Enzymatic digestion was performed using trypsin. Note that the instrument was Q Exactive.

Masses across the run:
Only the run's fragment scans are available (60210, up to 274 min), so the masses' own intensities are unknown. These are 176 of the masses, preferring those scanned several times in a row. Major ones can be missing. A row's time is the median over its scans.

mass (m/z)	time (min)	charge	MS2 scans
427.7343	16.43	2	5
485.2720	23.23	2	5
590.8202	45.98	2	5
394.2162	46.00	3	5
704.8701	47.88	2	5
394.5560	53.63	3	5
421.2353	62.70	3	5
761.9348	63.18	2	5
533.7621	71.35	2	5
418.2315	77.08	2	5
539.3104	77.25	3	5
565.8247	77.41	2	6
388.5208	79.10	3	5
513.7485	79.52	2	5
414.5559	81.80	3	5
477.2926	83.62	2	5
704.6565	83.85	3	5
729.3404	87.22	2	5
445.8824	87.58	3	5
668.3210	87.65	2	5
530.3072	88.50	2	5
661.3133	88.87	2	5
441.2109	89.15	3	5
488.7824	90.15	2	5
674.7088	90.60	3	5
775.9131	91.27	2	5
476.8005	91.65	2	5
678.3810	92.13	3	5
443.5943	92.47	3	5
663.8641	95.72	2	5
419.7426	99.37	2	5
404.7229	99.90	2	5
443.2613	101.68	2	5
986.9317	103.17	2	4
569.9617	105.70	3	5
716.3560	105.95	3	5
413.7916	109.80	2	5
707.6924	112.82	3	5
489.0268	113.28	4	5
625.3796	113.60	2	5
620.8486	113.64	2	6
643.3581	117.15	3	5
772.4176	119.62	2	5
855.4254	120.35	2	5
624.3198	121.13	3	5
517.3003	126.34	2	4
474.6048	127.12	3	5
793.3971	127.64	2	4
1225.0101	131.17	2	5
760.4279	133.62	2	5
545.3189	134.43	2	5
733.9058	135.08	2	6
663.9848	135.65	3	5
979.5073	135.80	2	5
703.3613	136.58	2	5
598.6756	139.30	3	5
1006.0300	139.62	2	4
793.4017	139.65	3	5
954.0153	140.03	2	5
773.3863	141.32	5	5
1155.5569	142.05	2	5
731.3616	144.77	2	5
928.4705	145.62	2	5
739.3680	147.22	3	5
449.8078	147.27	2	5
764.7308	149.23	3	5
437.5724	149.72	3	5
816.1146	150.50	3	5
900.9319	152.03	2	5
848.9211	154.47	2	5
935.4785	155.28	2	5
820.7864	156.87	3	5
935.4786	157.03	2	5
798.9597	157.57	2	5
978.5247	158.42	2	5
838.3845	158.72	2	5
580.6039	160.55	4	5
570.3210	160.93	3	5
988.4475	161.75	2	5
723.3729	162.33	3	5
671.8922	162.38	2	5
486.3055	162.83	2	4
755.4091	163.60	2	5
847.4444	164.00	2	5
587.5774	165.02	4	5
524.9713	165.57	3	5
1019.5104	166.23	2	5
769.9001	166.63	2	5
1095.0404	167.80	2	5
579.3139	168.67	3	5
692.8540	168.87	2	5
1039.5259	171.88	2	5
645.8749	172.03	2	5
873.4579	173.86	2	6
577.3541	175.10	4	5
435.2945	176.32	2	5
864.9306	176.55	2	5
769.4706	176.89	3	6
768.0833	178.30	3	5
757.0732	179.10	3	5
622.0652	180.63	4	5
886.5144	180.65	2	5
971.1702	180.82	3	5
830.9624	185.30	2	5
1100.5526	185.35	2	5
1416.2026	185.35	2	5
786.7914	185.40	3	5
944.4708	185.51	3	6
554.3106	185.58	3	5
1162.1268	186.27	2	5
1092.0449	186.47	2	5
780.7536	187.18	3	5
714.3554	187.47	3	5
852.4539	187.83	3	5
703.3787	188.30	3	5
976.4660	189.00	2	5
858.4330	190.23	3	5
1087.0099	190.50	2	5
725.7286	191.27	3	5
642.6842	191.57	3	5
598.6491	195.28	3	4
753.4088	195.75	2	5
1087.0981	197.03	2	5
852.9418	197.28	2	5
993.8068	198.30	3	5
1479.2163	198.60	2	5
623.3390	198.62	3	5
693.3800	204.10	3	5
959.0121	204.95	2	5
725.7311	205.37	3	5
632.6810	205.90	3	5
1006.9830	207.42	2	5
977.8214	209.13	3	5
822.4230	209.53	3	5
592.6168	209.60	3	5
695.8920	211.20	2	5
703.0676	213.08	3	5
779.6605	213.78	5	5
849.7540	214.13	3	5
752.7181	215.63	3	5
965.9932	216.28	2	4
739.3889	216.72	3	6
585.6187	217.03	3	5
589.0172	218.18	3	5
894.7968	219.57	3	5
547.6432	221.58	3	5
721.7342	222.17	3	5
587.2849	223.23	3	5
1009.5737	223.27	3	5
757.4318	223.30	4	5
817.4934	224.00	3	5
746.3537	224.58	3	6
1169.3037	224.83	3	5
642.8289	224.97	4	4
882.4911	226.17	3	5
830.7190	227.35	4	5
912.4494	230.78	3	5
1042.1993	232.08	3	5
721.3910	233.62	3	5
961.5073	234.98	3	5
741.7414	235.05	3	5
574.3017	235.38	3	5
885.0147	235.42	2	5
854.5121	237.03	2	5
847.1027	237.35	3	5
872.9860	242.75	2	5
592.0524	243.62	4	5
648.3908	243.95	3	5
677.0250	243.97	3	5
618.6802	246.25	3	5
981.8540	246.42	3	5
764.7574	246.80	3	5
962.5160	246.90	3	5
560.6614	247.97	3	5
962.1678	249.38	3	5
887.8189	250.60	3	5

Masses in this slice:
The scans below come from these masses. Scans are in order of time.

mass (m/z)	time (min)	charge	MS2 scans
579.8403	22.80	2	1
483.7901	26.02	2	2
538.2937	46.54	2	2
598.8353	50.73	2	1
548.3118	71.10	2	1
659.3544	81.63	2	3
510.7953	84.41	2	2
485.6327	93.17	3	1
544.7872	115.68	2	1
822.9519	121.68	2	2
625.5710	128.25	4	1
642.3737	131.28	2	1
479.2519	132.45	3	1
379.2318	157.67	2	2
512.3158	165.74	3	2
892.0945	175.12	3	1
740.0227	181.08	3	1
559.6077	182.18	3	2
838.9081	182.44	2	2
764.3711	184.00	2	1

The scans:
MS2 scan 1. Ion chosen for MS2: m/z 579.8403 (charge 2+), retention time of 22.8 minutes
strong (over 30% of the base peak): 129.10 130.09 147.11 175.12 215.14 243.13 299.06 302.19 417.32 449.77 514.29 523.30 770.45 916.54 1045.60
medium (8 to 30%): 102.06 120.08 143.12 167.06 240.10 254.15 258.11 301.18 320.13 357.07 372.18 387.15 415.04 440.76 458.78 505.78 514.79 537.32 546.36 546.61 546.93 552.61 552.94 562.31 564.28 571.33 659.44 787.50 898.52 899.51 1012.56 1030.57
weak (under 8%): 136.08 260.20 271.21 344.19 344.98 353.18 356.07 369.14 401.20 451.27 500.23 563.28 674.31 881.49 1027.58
Interpretation: IEEQLEKK[+14.0157]K (75%); else IEEQLEK[+14.0157]KK (15%)
Peak assignments for the first candidate: 102.06: Imm-E | 129.10: y_1-H2O | 130.09: y_1-NH3 | 147.11: y_1 | 215.14: a_2 | 240.10: EQ-H2O internal | 243.13: b_2 | 258.11: EQ internal | 271.21: y_2-H2O | 344.19: a_3 | 369.14: EEQ-H2O internal | 372.18: b_3 | 387.15: EEQ internal | 417.32: y_3 | 449.77: y_7-H2O++ | 458.78: y_7++ | 500.23: b_4 | 514.29: y_8-H2O++ | 514.79: y_8-NH3++ | 523.30: y_8++ | 546.36: y_4 | 571.33: prec-NH3++ | 659.44: y_5 | 787.50: y_6 | 898.52: y_7-H2O | 899.51: y_7-NH3 | 916.54: y_7 | 1012.56: b_8 | 1027.58: y_8-H2O | 1045.60: y_8

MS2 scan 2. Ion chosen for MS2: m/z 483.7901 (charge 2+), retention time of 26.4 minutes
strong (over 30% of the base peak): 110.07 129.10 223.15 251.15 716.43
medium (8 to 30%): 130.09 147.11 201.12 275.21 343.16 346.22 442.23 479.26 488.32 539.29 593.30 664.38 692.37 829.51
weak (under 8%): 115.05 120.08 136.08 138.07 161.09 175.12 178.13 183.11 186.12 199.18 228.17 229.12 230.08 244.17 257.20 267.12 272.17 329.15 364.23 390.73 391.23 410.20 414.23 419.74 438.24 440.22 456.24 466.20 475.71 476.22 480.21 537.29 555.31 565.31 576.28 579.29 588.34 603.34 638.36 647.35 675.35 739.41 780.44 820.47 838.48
Interpretation: HLIDNVKK (99%)
Peak assignments: 110.07: Imm-H | 129.10: y_1-H2O | 130.09: y_1-NH3 | 147.11: y_1 | 201.12: ID-CO internal | 223.15: a_2 | 228.17: VK internal | 229.12: ID internal | 230.08: DN internal | 251.15: b_2 | 257.20: y_2-H2O | 275.21: y_2 | 329.15: DNV internal | 343.16: IDN internal | 346.22: b_3-H2O | 364.23: b_3 | 442.23: IDNV internal | 456.24: LIDN internal | 479.26: b_4 | 488.32: y_4 | 565.31: a_5 | 576.28: b_5-NH3 | 593.30: b_5 | 603.34: y_5 | 664.38: a_6 | 675.35: b_6-NH3 | 692.37: b_6 | 716.43: y_6 | 820.47: b_7 | 829.51: y_7

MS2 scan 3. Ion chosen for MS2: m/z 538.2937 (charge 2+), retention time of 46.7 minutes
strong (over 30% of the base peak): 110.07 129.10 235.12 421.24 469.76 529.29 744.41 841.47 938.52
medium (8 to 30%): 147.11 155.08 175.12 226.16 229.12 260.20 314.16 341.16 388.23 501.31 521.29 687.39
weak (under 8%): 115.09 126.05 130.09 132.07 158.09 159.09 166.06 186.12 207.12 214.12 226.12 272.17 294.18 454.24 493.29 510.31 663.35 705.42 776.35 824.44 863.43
Interpretation: HPPGWIAAAR (99%)
Peak assignments: 110.07: Imm-H | 155.08: PG internal | 158.09: y_1-NH3 | 159.09: Imm-W | 175.12: y_1 | 207.12: a_2 | 214.12: AAA internal | 235.12: b_2 | 314.16: b_3-H2O | 341.16: PGW internal | 388.23: y_4 | 421.24: y_8++ | 454.24: PGWI internal | 469.76: y_9++ | 501.31: y_5 | 529.29: prec-H2O++ | 687.39: y_6 | 744.41: y_7 | 824.44: y_8-NH3 | 841.47: y_8 | 938.52: y_9

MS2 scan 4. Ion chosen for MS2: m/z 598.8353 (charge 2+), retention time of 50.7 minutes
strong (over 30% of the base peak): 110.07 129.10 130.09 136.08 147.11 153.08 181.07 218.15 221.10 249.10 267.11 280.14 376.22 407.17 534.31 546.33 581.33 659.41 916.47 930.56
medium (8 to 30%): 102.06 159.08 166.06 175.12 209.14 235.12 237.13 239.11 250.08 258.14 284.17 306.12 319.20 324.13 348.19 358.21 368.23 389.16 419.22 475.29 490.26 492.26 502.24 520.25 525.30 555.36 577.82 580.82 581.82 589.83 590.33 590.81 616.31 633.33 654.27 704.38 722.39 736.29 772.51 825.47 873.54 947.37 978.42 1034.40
Interpretation: EHGTLLAVGTAK (99%)
Peak assignments: 102.06: a_1 | 110.07: Imm-H | 129.10: y_1-H2O | 130.09: y_1-NH3 | 147.11: y_1 | 159.08: GT internal | 218.15: y_2 | 239.11: a_2 | 249.10: b_2-H2O | 258.14: VGT internal | 267.11: b_2 | 306.12: b_3-H2O | 319.20: y_3 | 324.13: b_3 | 358.21: y_4-H2O | 376.22: y_4 | 407.17: b_4-H2O | 475.29: y_5 | 490.26: b_10++ | 520.25: b_5-H2O | 534.31: y_11++ | 546.33: y_6 | 589.83: prec-H2O++ | 590.33: prec-NH3++ | 633.33: b_6-H2O | 659.41: y_7 | 704.38: b_7-H2O | 722.39: b_7 | 873.54: y_9 | 930.56: y_10

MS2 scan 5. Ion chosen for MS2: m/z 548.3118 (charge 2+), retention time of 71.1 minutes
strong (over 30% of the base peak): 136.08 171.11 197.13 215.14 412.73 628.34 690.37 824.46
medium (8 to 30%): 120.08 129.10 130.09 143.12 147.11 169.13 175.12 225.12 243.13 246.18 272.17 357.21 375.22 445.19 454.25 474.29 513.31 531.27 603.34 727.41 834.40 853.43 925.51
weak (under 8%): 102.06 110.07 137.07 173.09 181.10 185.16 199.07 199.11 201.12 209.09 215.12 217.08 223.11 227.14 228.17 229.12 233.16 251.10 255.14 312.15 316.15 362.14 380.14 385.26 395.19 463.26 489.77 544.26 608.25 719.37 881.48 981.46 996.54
Interpretation: VATPVDQLPR (50%); else VATPVDQIPR (50%)
Peak assignments for the first candidate: 143.12: a_2 | 171.11: b_2 | 175.12: y_1 | 255.14: y_2-NH3 | 272.17: y_2 | 312.15: PVD internal | 385.26: y_3 | 412.73: y_7++ | 454.25: y_8-H2O++ | 463.26: y_8++ | 489.77: y_9-H2O++ | 513.31: y_4 | 628.34: y_5 | 727.41: y_6 | 824.46: b_8 | 925.51: y_8 | 996.54: y_9
Likely interfering peptide: ELYSEVEVK/2 at m/z 548.28, with 147.11: y_1 | 243.13: b_2 | 246.18: y_2 | 375.22: y_3 | 474.29: y_4 | 603.34: y_5 | 690.37: y_6 | 853.43: y_7

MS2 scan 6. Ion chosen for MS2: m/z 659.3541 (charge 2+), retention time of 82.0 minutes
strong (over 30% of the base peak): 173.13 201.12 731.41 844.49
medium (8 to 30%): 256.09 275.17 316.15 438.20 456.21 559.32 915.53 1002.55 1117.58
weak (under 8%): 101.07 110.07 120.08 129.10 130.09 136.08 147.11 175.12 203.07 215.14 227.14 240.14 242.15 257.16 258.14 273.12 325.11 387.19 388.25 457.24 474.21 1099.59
Interpretation: SLDSALATGNLQK (99%)
Peak assignments: 101.07: Imm-Q | 129.10: y_1-H2O | 130.09: y_1-NH3 | 147.11: y_1 | 173.13: a_2 | 201.12: b_2 | 203.07: DS internal | 257.16: y_2-H2O | 258.14: y_2-NH3 | 273.12: TGN internal | 275.17: y_2 | 316.15: b_3 | 387.19: LDSA internal | 388.25: y_3 | 456.21: b_5-H2O | 474.21: b_5 | 559.32: y_5 | 731.41: y_7 | 844.49: y_8 | 915.53: y_9 | 1002.55: y_10 | 1099.59: y_11-H2O | 1117.58: y_11

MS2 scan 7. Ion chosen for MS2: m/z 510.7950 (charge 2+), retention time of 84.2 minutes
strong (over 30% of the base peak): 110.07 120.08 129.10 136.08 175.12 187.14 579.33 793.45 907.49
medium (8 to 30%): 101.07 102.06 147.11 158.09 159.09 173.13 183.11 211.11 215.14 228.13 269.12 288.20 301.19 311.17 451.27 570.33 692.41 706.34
Interpretation: INTLQYIR (99%)
Peak assignments: 101.07: Imm-Q | 136.08: Imm-Y | 158.09: y_1-NH3 | 175.12: y_1 | 187.14: TL-CO internal | 211.11: b_2-NH3 | 215.14: TL internal | 228.13: b_2 | 288.20: y_2 | 301.19: a_3 | 311.17: b_3-H2O | 451.27: y_3 | 570.33: b_5 | 579.33: y_4 | 692.41: y_5 | 793.45: y_6 | 907.49: y_7

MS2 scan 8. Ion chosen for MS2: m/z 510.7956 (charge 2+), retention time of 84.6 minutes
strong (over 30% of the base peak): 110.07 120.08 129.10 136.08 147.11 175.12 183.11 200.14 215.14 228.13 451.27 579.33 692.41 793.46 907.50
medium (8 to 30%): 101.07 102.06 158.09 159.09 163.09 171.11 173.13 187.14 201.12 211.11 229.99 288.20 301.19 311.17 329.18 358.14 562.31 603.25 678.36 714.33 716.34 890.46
Same precursor as scan 7 and at about the same time. Recurring here: scan 7's b_2, y_1, y_2, y_3, y_4, y_5, y_6 and y_7.
Interpretation: INTLQYIR (99%)
Peak assignments: 101.07: Imm-Q | 136.08: Imm-Y | 158.09: y_1-NH3 | 175.12: y_1 | 187.14: TL-CO internal | 200.14: a_2 | 211.11: b_2-NH3 | 215.14: TL internal | 228.13: b_2 | 288.20: y_2 | 301.19: a_3 | 311.17: b_3-H2O | 329.18: b_3 | 451.27: y_3 | 579.33: y_4 | 692.41: y_5 | 793.46: y_6 | 907.50: y_7

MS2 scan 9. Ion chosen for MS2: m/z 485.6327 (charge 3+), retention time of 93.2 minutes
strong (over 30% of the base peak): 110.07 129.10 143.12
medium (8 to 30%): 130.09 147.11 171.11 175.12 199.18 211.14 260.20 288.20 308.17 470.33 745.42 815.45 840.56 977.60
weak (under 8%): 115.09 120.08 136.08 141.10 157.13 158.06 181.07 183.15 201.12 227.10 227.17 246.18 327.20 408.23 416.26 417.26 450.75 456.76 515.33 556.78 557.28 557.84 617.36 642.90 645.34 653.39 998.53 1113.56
Interpretation: GIAVHHSGLLPLIK (98%)
Peak assignments: 110.07: Imm-H | 129.10: y_1-H2O | 130.09: y_1-NH3 | 143.12: a_2 | 147.11: y_1 | 171.11: b_2 | 183.15: LP-CO internal | 199.18: LL-CO internal | 211.14: LP internal | 227.17: LL internal | 260.20: y_2 | 308.17: b_6++ | 470.33: y_4 | 557.84: y_10++ | 642.90: y_12++ | 840.56: y_8

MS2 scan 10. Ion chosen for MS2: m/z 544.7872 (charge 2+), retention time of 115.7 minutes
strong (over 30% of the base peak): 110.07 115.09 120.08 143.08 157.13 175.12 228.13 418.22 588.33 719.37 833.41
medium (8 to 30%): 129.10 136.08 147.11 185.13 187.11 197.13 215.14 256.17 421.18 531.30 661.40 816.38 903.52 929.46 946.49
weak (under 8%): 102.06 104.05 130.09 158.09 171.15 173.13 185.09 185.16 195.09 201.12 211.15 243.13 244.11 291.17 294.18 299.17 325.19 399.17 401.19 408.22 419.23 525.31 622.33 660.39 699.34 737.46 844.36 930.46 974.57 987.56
Interpretation: AALNMGIGWR (99%)
Peak assignments: 104.05: Imm-M | 115.09: a_2 | 143.08: b_2 | 157.13: AL-CO internal | 158.09: y_1-NH3 | 175.12: y_1 | 185.13: AL internal | 228.13: LN internal | 244.11: GW internal | 256.17: b_3 | 299.17: ALN internal | 401.19: y_3-NH3 | 418.22: y_3 | 531.30: y_4 | 588.33: y_5 | 719.37: y_6 | 816.38: y_7-NH3 | 833.41: y_7 | 929.46: y_8-NH3 | 946.49: y_8

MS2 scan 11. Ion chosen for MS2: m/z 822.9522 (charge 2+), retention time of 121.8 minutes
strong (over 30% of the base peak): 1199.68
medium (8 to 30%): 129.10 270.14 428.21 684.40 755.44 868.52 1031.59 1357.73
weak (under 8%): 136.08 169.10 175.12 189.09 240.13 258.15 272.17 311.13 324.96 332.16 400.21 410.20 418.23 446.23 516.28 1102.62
Interpretation: STVGTPAYIAPEVLAR (99%)
Peak assignments: 136.08: Imm-Y | 169.10: PA internal | 175.12: y_1 | 189.09: b_2 | 240.13: TVG-H2O internal | 258.15: TVG internal | 270.14: b_3-H2O | 332.16: PAY internal | 428.21: b_5-H2O | 446.23: b_5 | 516.28: PAYIA internal | 684.40: y_6 | 755.44: y_7 | 868.52: y_8 | 1031.59: y_9 | 1102.62: y_10 | 1199.68: y_11 | 1357.73: y_13

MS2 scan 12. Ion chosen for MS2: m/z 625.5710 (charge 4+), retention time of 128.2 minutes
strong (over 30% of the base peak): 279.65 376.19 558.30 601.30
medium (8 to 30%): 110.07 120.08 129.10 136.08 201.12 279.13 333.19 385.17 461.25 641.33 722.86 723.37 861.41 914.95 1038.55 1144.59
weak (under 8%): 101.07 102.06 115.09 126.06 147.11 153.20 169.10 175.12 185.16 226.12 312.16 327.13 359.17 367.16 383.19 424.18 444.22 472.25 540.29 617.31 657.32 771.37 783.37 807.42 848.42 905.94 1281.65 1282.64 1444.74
Interpretation: RSDLEPYLGLHYPATDIPQASR (99%)
Peak assignments: 101.07: Imm-Q | 102.06: Imm-E | 110.07: Imm-H | 136.08: Imm-Y | 169.10: PA internal | 175.12: y_1 | 226.12: PQ internal | 279.65: y_5++ | 333.19: y_3 | 359.17: b_3 | 385.17: PATD internal | 444.22: y_4-NH3 | 461.25: y_4 | 472.25: b_4 | 540.29: y_5-H2O | 558.30: y_5 | 601.30: b_5 | 641.33: b_11++ | 722.86: b_12++ | 848.42: b_15-H2O++ | 861.41: b_7 | 905.94: b_16-H2O++ | 914.95: b_16++ | 1144.59: b_10 | 1281.65: b_11 | 1444.74: b_12

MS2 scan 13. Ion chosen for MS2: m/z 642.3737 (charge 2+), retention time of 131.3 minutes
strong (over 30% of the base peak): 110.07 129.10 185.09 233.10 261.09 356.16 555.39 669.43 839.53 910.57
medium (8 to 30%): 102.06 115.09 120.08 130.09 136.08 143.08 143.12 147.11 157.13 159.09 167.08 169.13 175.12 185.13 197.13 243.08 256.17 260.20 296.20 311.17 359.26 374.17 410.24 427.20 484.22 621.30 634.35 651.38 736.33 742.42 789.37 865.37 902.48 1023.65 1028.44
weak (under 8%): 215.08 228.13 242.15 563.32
Interpretation: EMLAGLNPVVIK (99%)
Peak assignments: 102.06: a_1 | 129.10: y_1-H2O | 130.09: y_1-NH3 | 147.11: y_1 | 157.13: LA-CO internal | 169.13: PV-CO internal | 185.13: LA internal | 197.13: PV internal | 228.13: LN internal | 233.10: a_2 | 242.15: LAG internal | 243.08: b_2-H2O | 260.20: y_2 | 261.09: b_2 | 296.20: PVV internal | 311.17: NPV internal | 356.16: b_3-H2O | 359.26: y_3 | 374.17: b_3 | 410.24: NPVV internal | 427.20: b_4-H2O | 484.22: b_5-H2O | 555.39: y_5 | 669.43: y_6 | 839.53: y_8 | 910.57: y_9 | 1023.65: y_10

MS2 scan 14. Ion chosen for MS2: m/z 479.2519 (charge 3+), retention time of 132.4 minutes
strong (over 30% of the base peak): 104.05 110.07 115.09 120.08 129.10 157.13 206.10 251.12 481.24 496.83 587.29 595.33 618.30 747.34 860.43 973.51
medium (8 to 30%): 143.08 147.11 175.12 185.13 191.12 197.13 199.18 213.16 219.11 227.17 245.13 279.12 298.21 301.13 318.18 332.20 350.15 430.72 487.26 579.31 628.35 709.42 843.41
Interpretation: MFAILLEHYNGK (99%)
Peak assignments: 104.05: Imm-M | 110.07: Imm-H | 120.08: Imm-F | 129.10: y_1-H2O | 147.11: y_1 | 157.13: AI-CO internal | 185.13: AI internal | 191.12: FA-CO internal | 199.18: IL-CO internal | 219.11: FA internal | 227.17: IL internal | 251.12: a_2 | 279.12: b_2 | 298.21: AIL internal | 301.13: HY internal | 318.18: y_3 | 332.20: FAI internal | 350.15: b_3 | 430.72: y_7++ | 481.24: y_4 | 487.26: y_8++ | 579.31: y_10++ | 618.30: y_5 | 747.34: y_6 | 843.41: y_7-NH3 | 860.43: y_7 | 973.51: y_8

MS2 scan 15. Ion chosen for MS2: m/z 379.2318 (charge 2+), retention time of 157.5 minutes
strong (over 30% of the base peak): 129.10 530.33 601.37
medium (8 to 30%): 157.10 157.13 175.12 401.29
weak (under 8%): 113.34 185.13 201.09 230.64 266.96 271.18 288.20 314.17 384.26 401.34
Interpretation: VGAEIVR[+14.0157] (40%); else VGAE[+14.0157]IVR (15%)
Peak assignments for the first candidate: 129.10: a_2 | 157.10: b_2 | 201.09: AE internal | 271.18: y_2-NH3 | 288.20: y_2 | 314.17: AEI internal | 384.26: y_3-NH3 | 401.29: y_3 | 530.33: y_4 | 601.37: y_5

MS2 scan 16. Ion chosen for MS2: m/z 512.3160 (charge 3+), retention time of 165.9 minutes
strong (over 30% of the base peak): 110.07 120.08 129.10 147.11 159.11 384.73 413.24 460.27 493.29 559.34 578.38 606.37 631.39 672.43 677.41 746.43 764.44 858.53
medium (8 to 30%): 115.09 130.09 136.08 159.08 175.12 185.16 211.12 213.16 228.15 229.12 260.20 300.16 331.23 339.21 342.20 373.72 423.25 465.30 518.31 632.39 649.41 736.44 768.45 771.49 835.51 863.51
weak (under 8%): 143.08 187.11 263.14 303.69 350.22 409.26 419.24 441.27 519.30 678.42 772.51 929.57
Interpretation: ARPPALASVIVEALK (99%)
Peak assignments: 129.10: y_1-H2O | 130.09: y_1-NH3 | 147.11: y_1 | 159.08: AS internal | 159.11: SV-CO internal | 185.16: VI-CO internal | 187.11: SV internal | 211.12: b_2-NH3 | 213.16: VI internal | 228.15: b_2 | 229.12: VE internal | 260.20: y_2 | 300.16: VEA internal | 303.69: b_6++ | 331.23: y_3 | 339.21: b_7++ | 342.20: IVE internal | 373.72: b_8-H2O++ | 413.24: IVEA internal | 423.25: b_9-H2O++ | 441.27: VIVE internal | 460.27: y_4 | 493.29: b_5 | 559.34: y_5 | 578.38: a_6 | 606.37: b_6 | 649.41: a_7 | 672.43: y_6 | 677.41: b_7 | 746.43: b_8-H2O | 764.44: b_8 | 771.49: y_7 | 835.51: a_9 | 858.53: y_8 | 863.51: b_9 | 929.57: y_9

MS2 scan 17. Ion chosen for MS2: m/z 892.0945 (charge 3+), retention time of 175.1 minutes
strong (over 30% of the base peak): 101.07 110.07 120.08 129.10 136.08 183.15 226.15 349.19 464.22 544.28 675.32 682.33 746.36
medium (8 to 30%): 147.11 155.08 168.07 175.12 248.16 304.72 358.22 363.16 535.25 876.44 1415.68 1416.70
Interpretation: unassigned

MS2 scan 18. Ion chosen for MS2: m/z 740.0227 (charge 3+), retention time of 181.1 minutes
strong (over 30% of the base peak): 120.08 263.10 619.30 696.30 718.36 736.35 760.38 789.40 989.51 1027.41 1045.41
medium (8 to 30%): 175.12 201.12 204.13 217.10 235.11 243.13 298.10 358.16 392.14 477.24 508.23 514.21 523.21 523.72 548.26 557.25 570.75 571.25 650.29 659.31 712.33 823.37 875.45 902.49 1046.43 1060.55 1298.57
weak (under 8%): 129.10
Interpretation: C[+57.0215]HPLGMFDSIASLAVAQNMR (99%)
Peak assignments: 120.08: Imm-F | 175.12: y_1 | 201.12: SI internal | 235.11: FD-CO internal | 263.10: FD internal | 298.10: b_2 | 508.23: b_4 | 514.21: b_9-H2O++ | 523.21: b_9++ | 548.26: y_4 | 570.75: b_10-H2O++ | 571.25: b_10-H2O++ 13C | 619.30: y_5 | 696.30: b_6 | 718.36: y_6 | 789.40: y_7 | 902.49: y_8 | 989.51: y_9 | 1027.41: b_9-H2O | 1045.41: b_9 | 1060.55: y_10 | 1298.57: b_12-H2O

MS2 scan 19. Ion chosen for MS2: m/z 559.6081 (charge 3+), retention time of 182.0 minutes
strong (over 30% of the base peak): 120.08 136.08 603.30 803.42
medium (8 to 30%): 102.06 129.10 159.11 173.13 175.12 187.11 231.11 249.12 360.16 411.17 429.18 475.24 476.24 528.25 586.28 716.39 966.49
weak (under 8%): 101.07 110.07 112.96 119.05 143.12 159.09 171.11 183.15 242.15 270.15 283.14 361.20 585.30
Interpretation: EFTSVFYSLQNWR (99%)
Peak assignments: 101.07: Imm-Q | 102.06: a_1 | 120.08: Imm-F | 136.08: Imm-Y | 159.09: Imm-W | 159.11: SV-CO internal | 175.12: y_1 | 187.11: SV internal | 242.15: LQ internal | 249.12: a_2 | 360.16: b_3-H2O | 361.20: y_2 | 475.24: y_3 | 586.28: y_4-NH3 | 603.30: y_4 | 716.39: y_5 | 803.42: y_6 | 966.49: y_7

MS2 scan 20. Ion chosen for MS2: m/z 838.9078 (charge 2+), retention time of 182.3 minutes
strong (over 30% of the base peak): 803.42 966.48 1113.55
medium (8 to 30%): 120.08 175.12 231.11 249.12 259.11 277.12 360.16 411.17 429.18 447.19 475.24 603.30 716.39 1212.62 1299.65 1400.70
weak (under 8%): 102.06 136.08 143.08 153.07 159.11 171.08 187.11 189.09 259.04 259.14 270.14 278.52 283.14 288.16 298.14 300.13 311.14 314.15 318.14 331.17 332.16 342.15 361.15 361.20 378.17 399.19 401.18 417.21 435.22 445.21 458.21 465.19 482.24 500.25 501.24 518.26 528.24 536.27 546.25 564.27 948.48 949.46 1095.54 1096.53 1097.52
The same neutral mass as scan 19, at another charge and at about the same time. The peaks in common include scan 19's y_1, y_2, y_3, y_4, y_5, y_6 and y_7.
Interpretation: EFTSVFYSLQNWR (99%)
Peak assignments: 102.06: a_1 | 120.08: Imm-F | 136.08: Imm-Y | 159.11: SV-CO internal | 171.08: TS-H2O internal | 175.12: y_1 | 187.11: SV internal | 189.09: TS internal | 249.12: a_2 | 259.11: b_2-H2O | 270.14: TSV-H2O internal | 277.12: b_2 | 283.14: FY-CO internal | 288.16: TSV internal | 311.14: FY internal | 360.16: b_3-H2O | 361.20: y_2 | 378.17: b_3 | 435.22: FTSV internal | 447.19: b_4-H2O | 458.21: y_3-NH3 | 465.19: b_4 | 475.24: y_3 | 536.27: a_5 | 546.25: b_5-H2O | 564.27: b_5 | 603.30: y_4 | 716.39: y_5 | 803.42: y_6 | 949.46: y_7-NH3 | 966.48: y_7 | 1095.54: y_8-H2O | 1096.53: y_8-NH3 | 1113.55: y_8 | 1212.62: y_9 | 1299.65: y_10 | 1400.70: y_11

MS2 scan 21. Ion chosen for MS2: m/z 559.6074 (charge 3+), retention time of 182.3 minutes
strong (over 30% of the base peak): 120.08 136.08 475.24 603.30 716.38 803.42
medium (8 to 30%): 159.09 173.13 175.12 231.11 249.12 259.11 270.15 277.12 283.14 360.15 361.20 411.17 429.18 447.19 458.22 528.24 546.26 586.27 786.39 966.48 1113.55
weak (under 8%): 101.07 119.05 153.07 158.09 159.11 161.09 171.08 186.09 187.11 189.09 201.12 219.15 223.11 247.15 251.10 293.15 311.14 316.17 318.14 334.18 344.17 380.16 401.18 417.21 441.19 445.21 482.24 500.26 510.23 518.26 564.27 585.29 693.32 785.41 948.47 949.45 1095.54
Same neutral mass as scan 20, at another charge and at about the same time. Recurring here: that scan's y_1, y_2, y_3, y_4, y_5, y_6, y_7 and y_8.
Interpretation: EFTSVFYSLQNWR (99%)
Peak assignments: 101.07: Imm-Q | 120.08: Imm-F | 136.08: Imm-Y | 158.09: y_1-NH3 | 159.09: Imm-W | 159.11: SV-CO internal | 161.09: TS-CO internal | 171.08: TS-H2O internal | 173.13: SL-CO internal | 175.12: y_1 | 187.11: SV internal | 189.09: TS internal | 201.12: SL internal | 219.15: VF-CO internal | 223.11: YS-CO internal | 247.15: VF internal | 249.12: a_2 | 251.10: YS internal | 259.11: b_2-H2O | 277.12: b_2 | 283.14: FY-CO internal | 311.14: FY internal | 316.17: SVF-H2O internal | 334.18: SVF internal | 344.17: y_2-NH3 | 360.15: b_3-H2O | 361.20: y_2 | 447.19: b_4-H2O | 458.22: y_3-NH3 | 475.24: y_3 | 546.26: b_5-H2O | 564.27: b_5 | 585.29: y_4-H2O | 586.27: y_4-NH3 | 603.30: y_4 | 693.32: b_6-H2O | 716.38: y_5 | 785.41: y_6-H2O | 786.39: y_6-NH3 | 803.42: y_6 | 948.47: y_7-H2O | 949.45: y_7-NH3 | 966.48: y_7 | 1095.54: y_8-H2O | 1113.55: y_8

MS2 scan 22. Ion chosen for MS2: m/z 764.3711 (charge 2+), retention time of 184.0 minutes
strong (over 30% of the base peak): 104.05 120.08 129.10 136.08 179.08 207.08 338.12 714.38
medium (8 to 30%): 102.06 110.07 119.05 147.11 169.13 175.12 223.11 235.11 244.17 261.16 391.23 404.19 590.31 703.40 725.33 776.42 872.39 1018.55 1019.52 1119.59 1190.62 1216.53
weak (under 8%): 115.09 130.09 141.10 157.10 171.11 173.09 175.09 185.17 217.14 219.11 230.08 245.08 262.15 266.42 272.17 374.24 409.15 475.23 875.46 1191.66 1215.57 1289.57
Interpretation: [+43.0058]-YMATSDLLSELNK (90%)
Peak assignments: 102.06: Imm-E | 104.05: Imm-M | 129.10: y_1-H2O | 130.09: y_1-NH3 | 136.08: Imm-Y | 147.11: y_1 | 173.09: AT internal | 179.08: a_1 | 207.08: b_1 | 261.16: y_2 | 338.12: b_2 | 374.24: y_3 | 409.15: b_3 | 590.31: y_5 | 703.40: y_6 | 1018.55: y_9 | 1119.59: y_10 | 1190.62: y_11

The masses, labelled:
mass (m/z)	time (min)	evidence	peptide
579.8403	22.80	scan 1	IEEQLEKK[+14.0157]K (site uncertain)
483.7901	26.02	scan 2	HLIDNVKK
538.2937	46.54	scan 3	HPPGWIAAAR
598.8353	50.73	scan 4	EHGTLLAVGTAK
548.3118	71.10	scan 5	VATPVDQLPR (I or L uncertain)
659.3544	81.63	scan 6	SLDSALATGNLQK
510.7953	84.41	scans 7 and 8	INTLQYIR
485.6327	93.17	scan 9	GIAVHHSGLLPLIK
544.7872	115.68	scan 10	AALNMGIGWR
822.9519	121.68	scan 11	STVGTPAYIAPEVLAR
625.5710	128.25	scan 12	RSDLEPYLGLHYPATDIPQASR
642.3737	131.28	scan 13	EMLAGLNPVVIK
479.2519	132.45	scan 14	MFAILLEHYNGK
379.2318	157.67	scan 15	VGAEIVR[+14.0157] (only a guess)
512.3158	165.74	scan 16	ARPPALASVIVEALK
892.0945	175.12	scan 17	no label
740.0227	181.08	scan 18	C[+57.0215]HPLGMFDSIASLAVAQNMR
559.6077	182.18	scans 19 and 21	EFTSVFYSLQNWR
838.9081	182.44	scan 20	EFTSVFYSLQNWR
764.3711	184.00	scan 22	[+43.0058]-YMATSDLLSELNK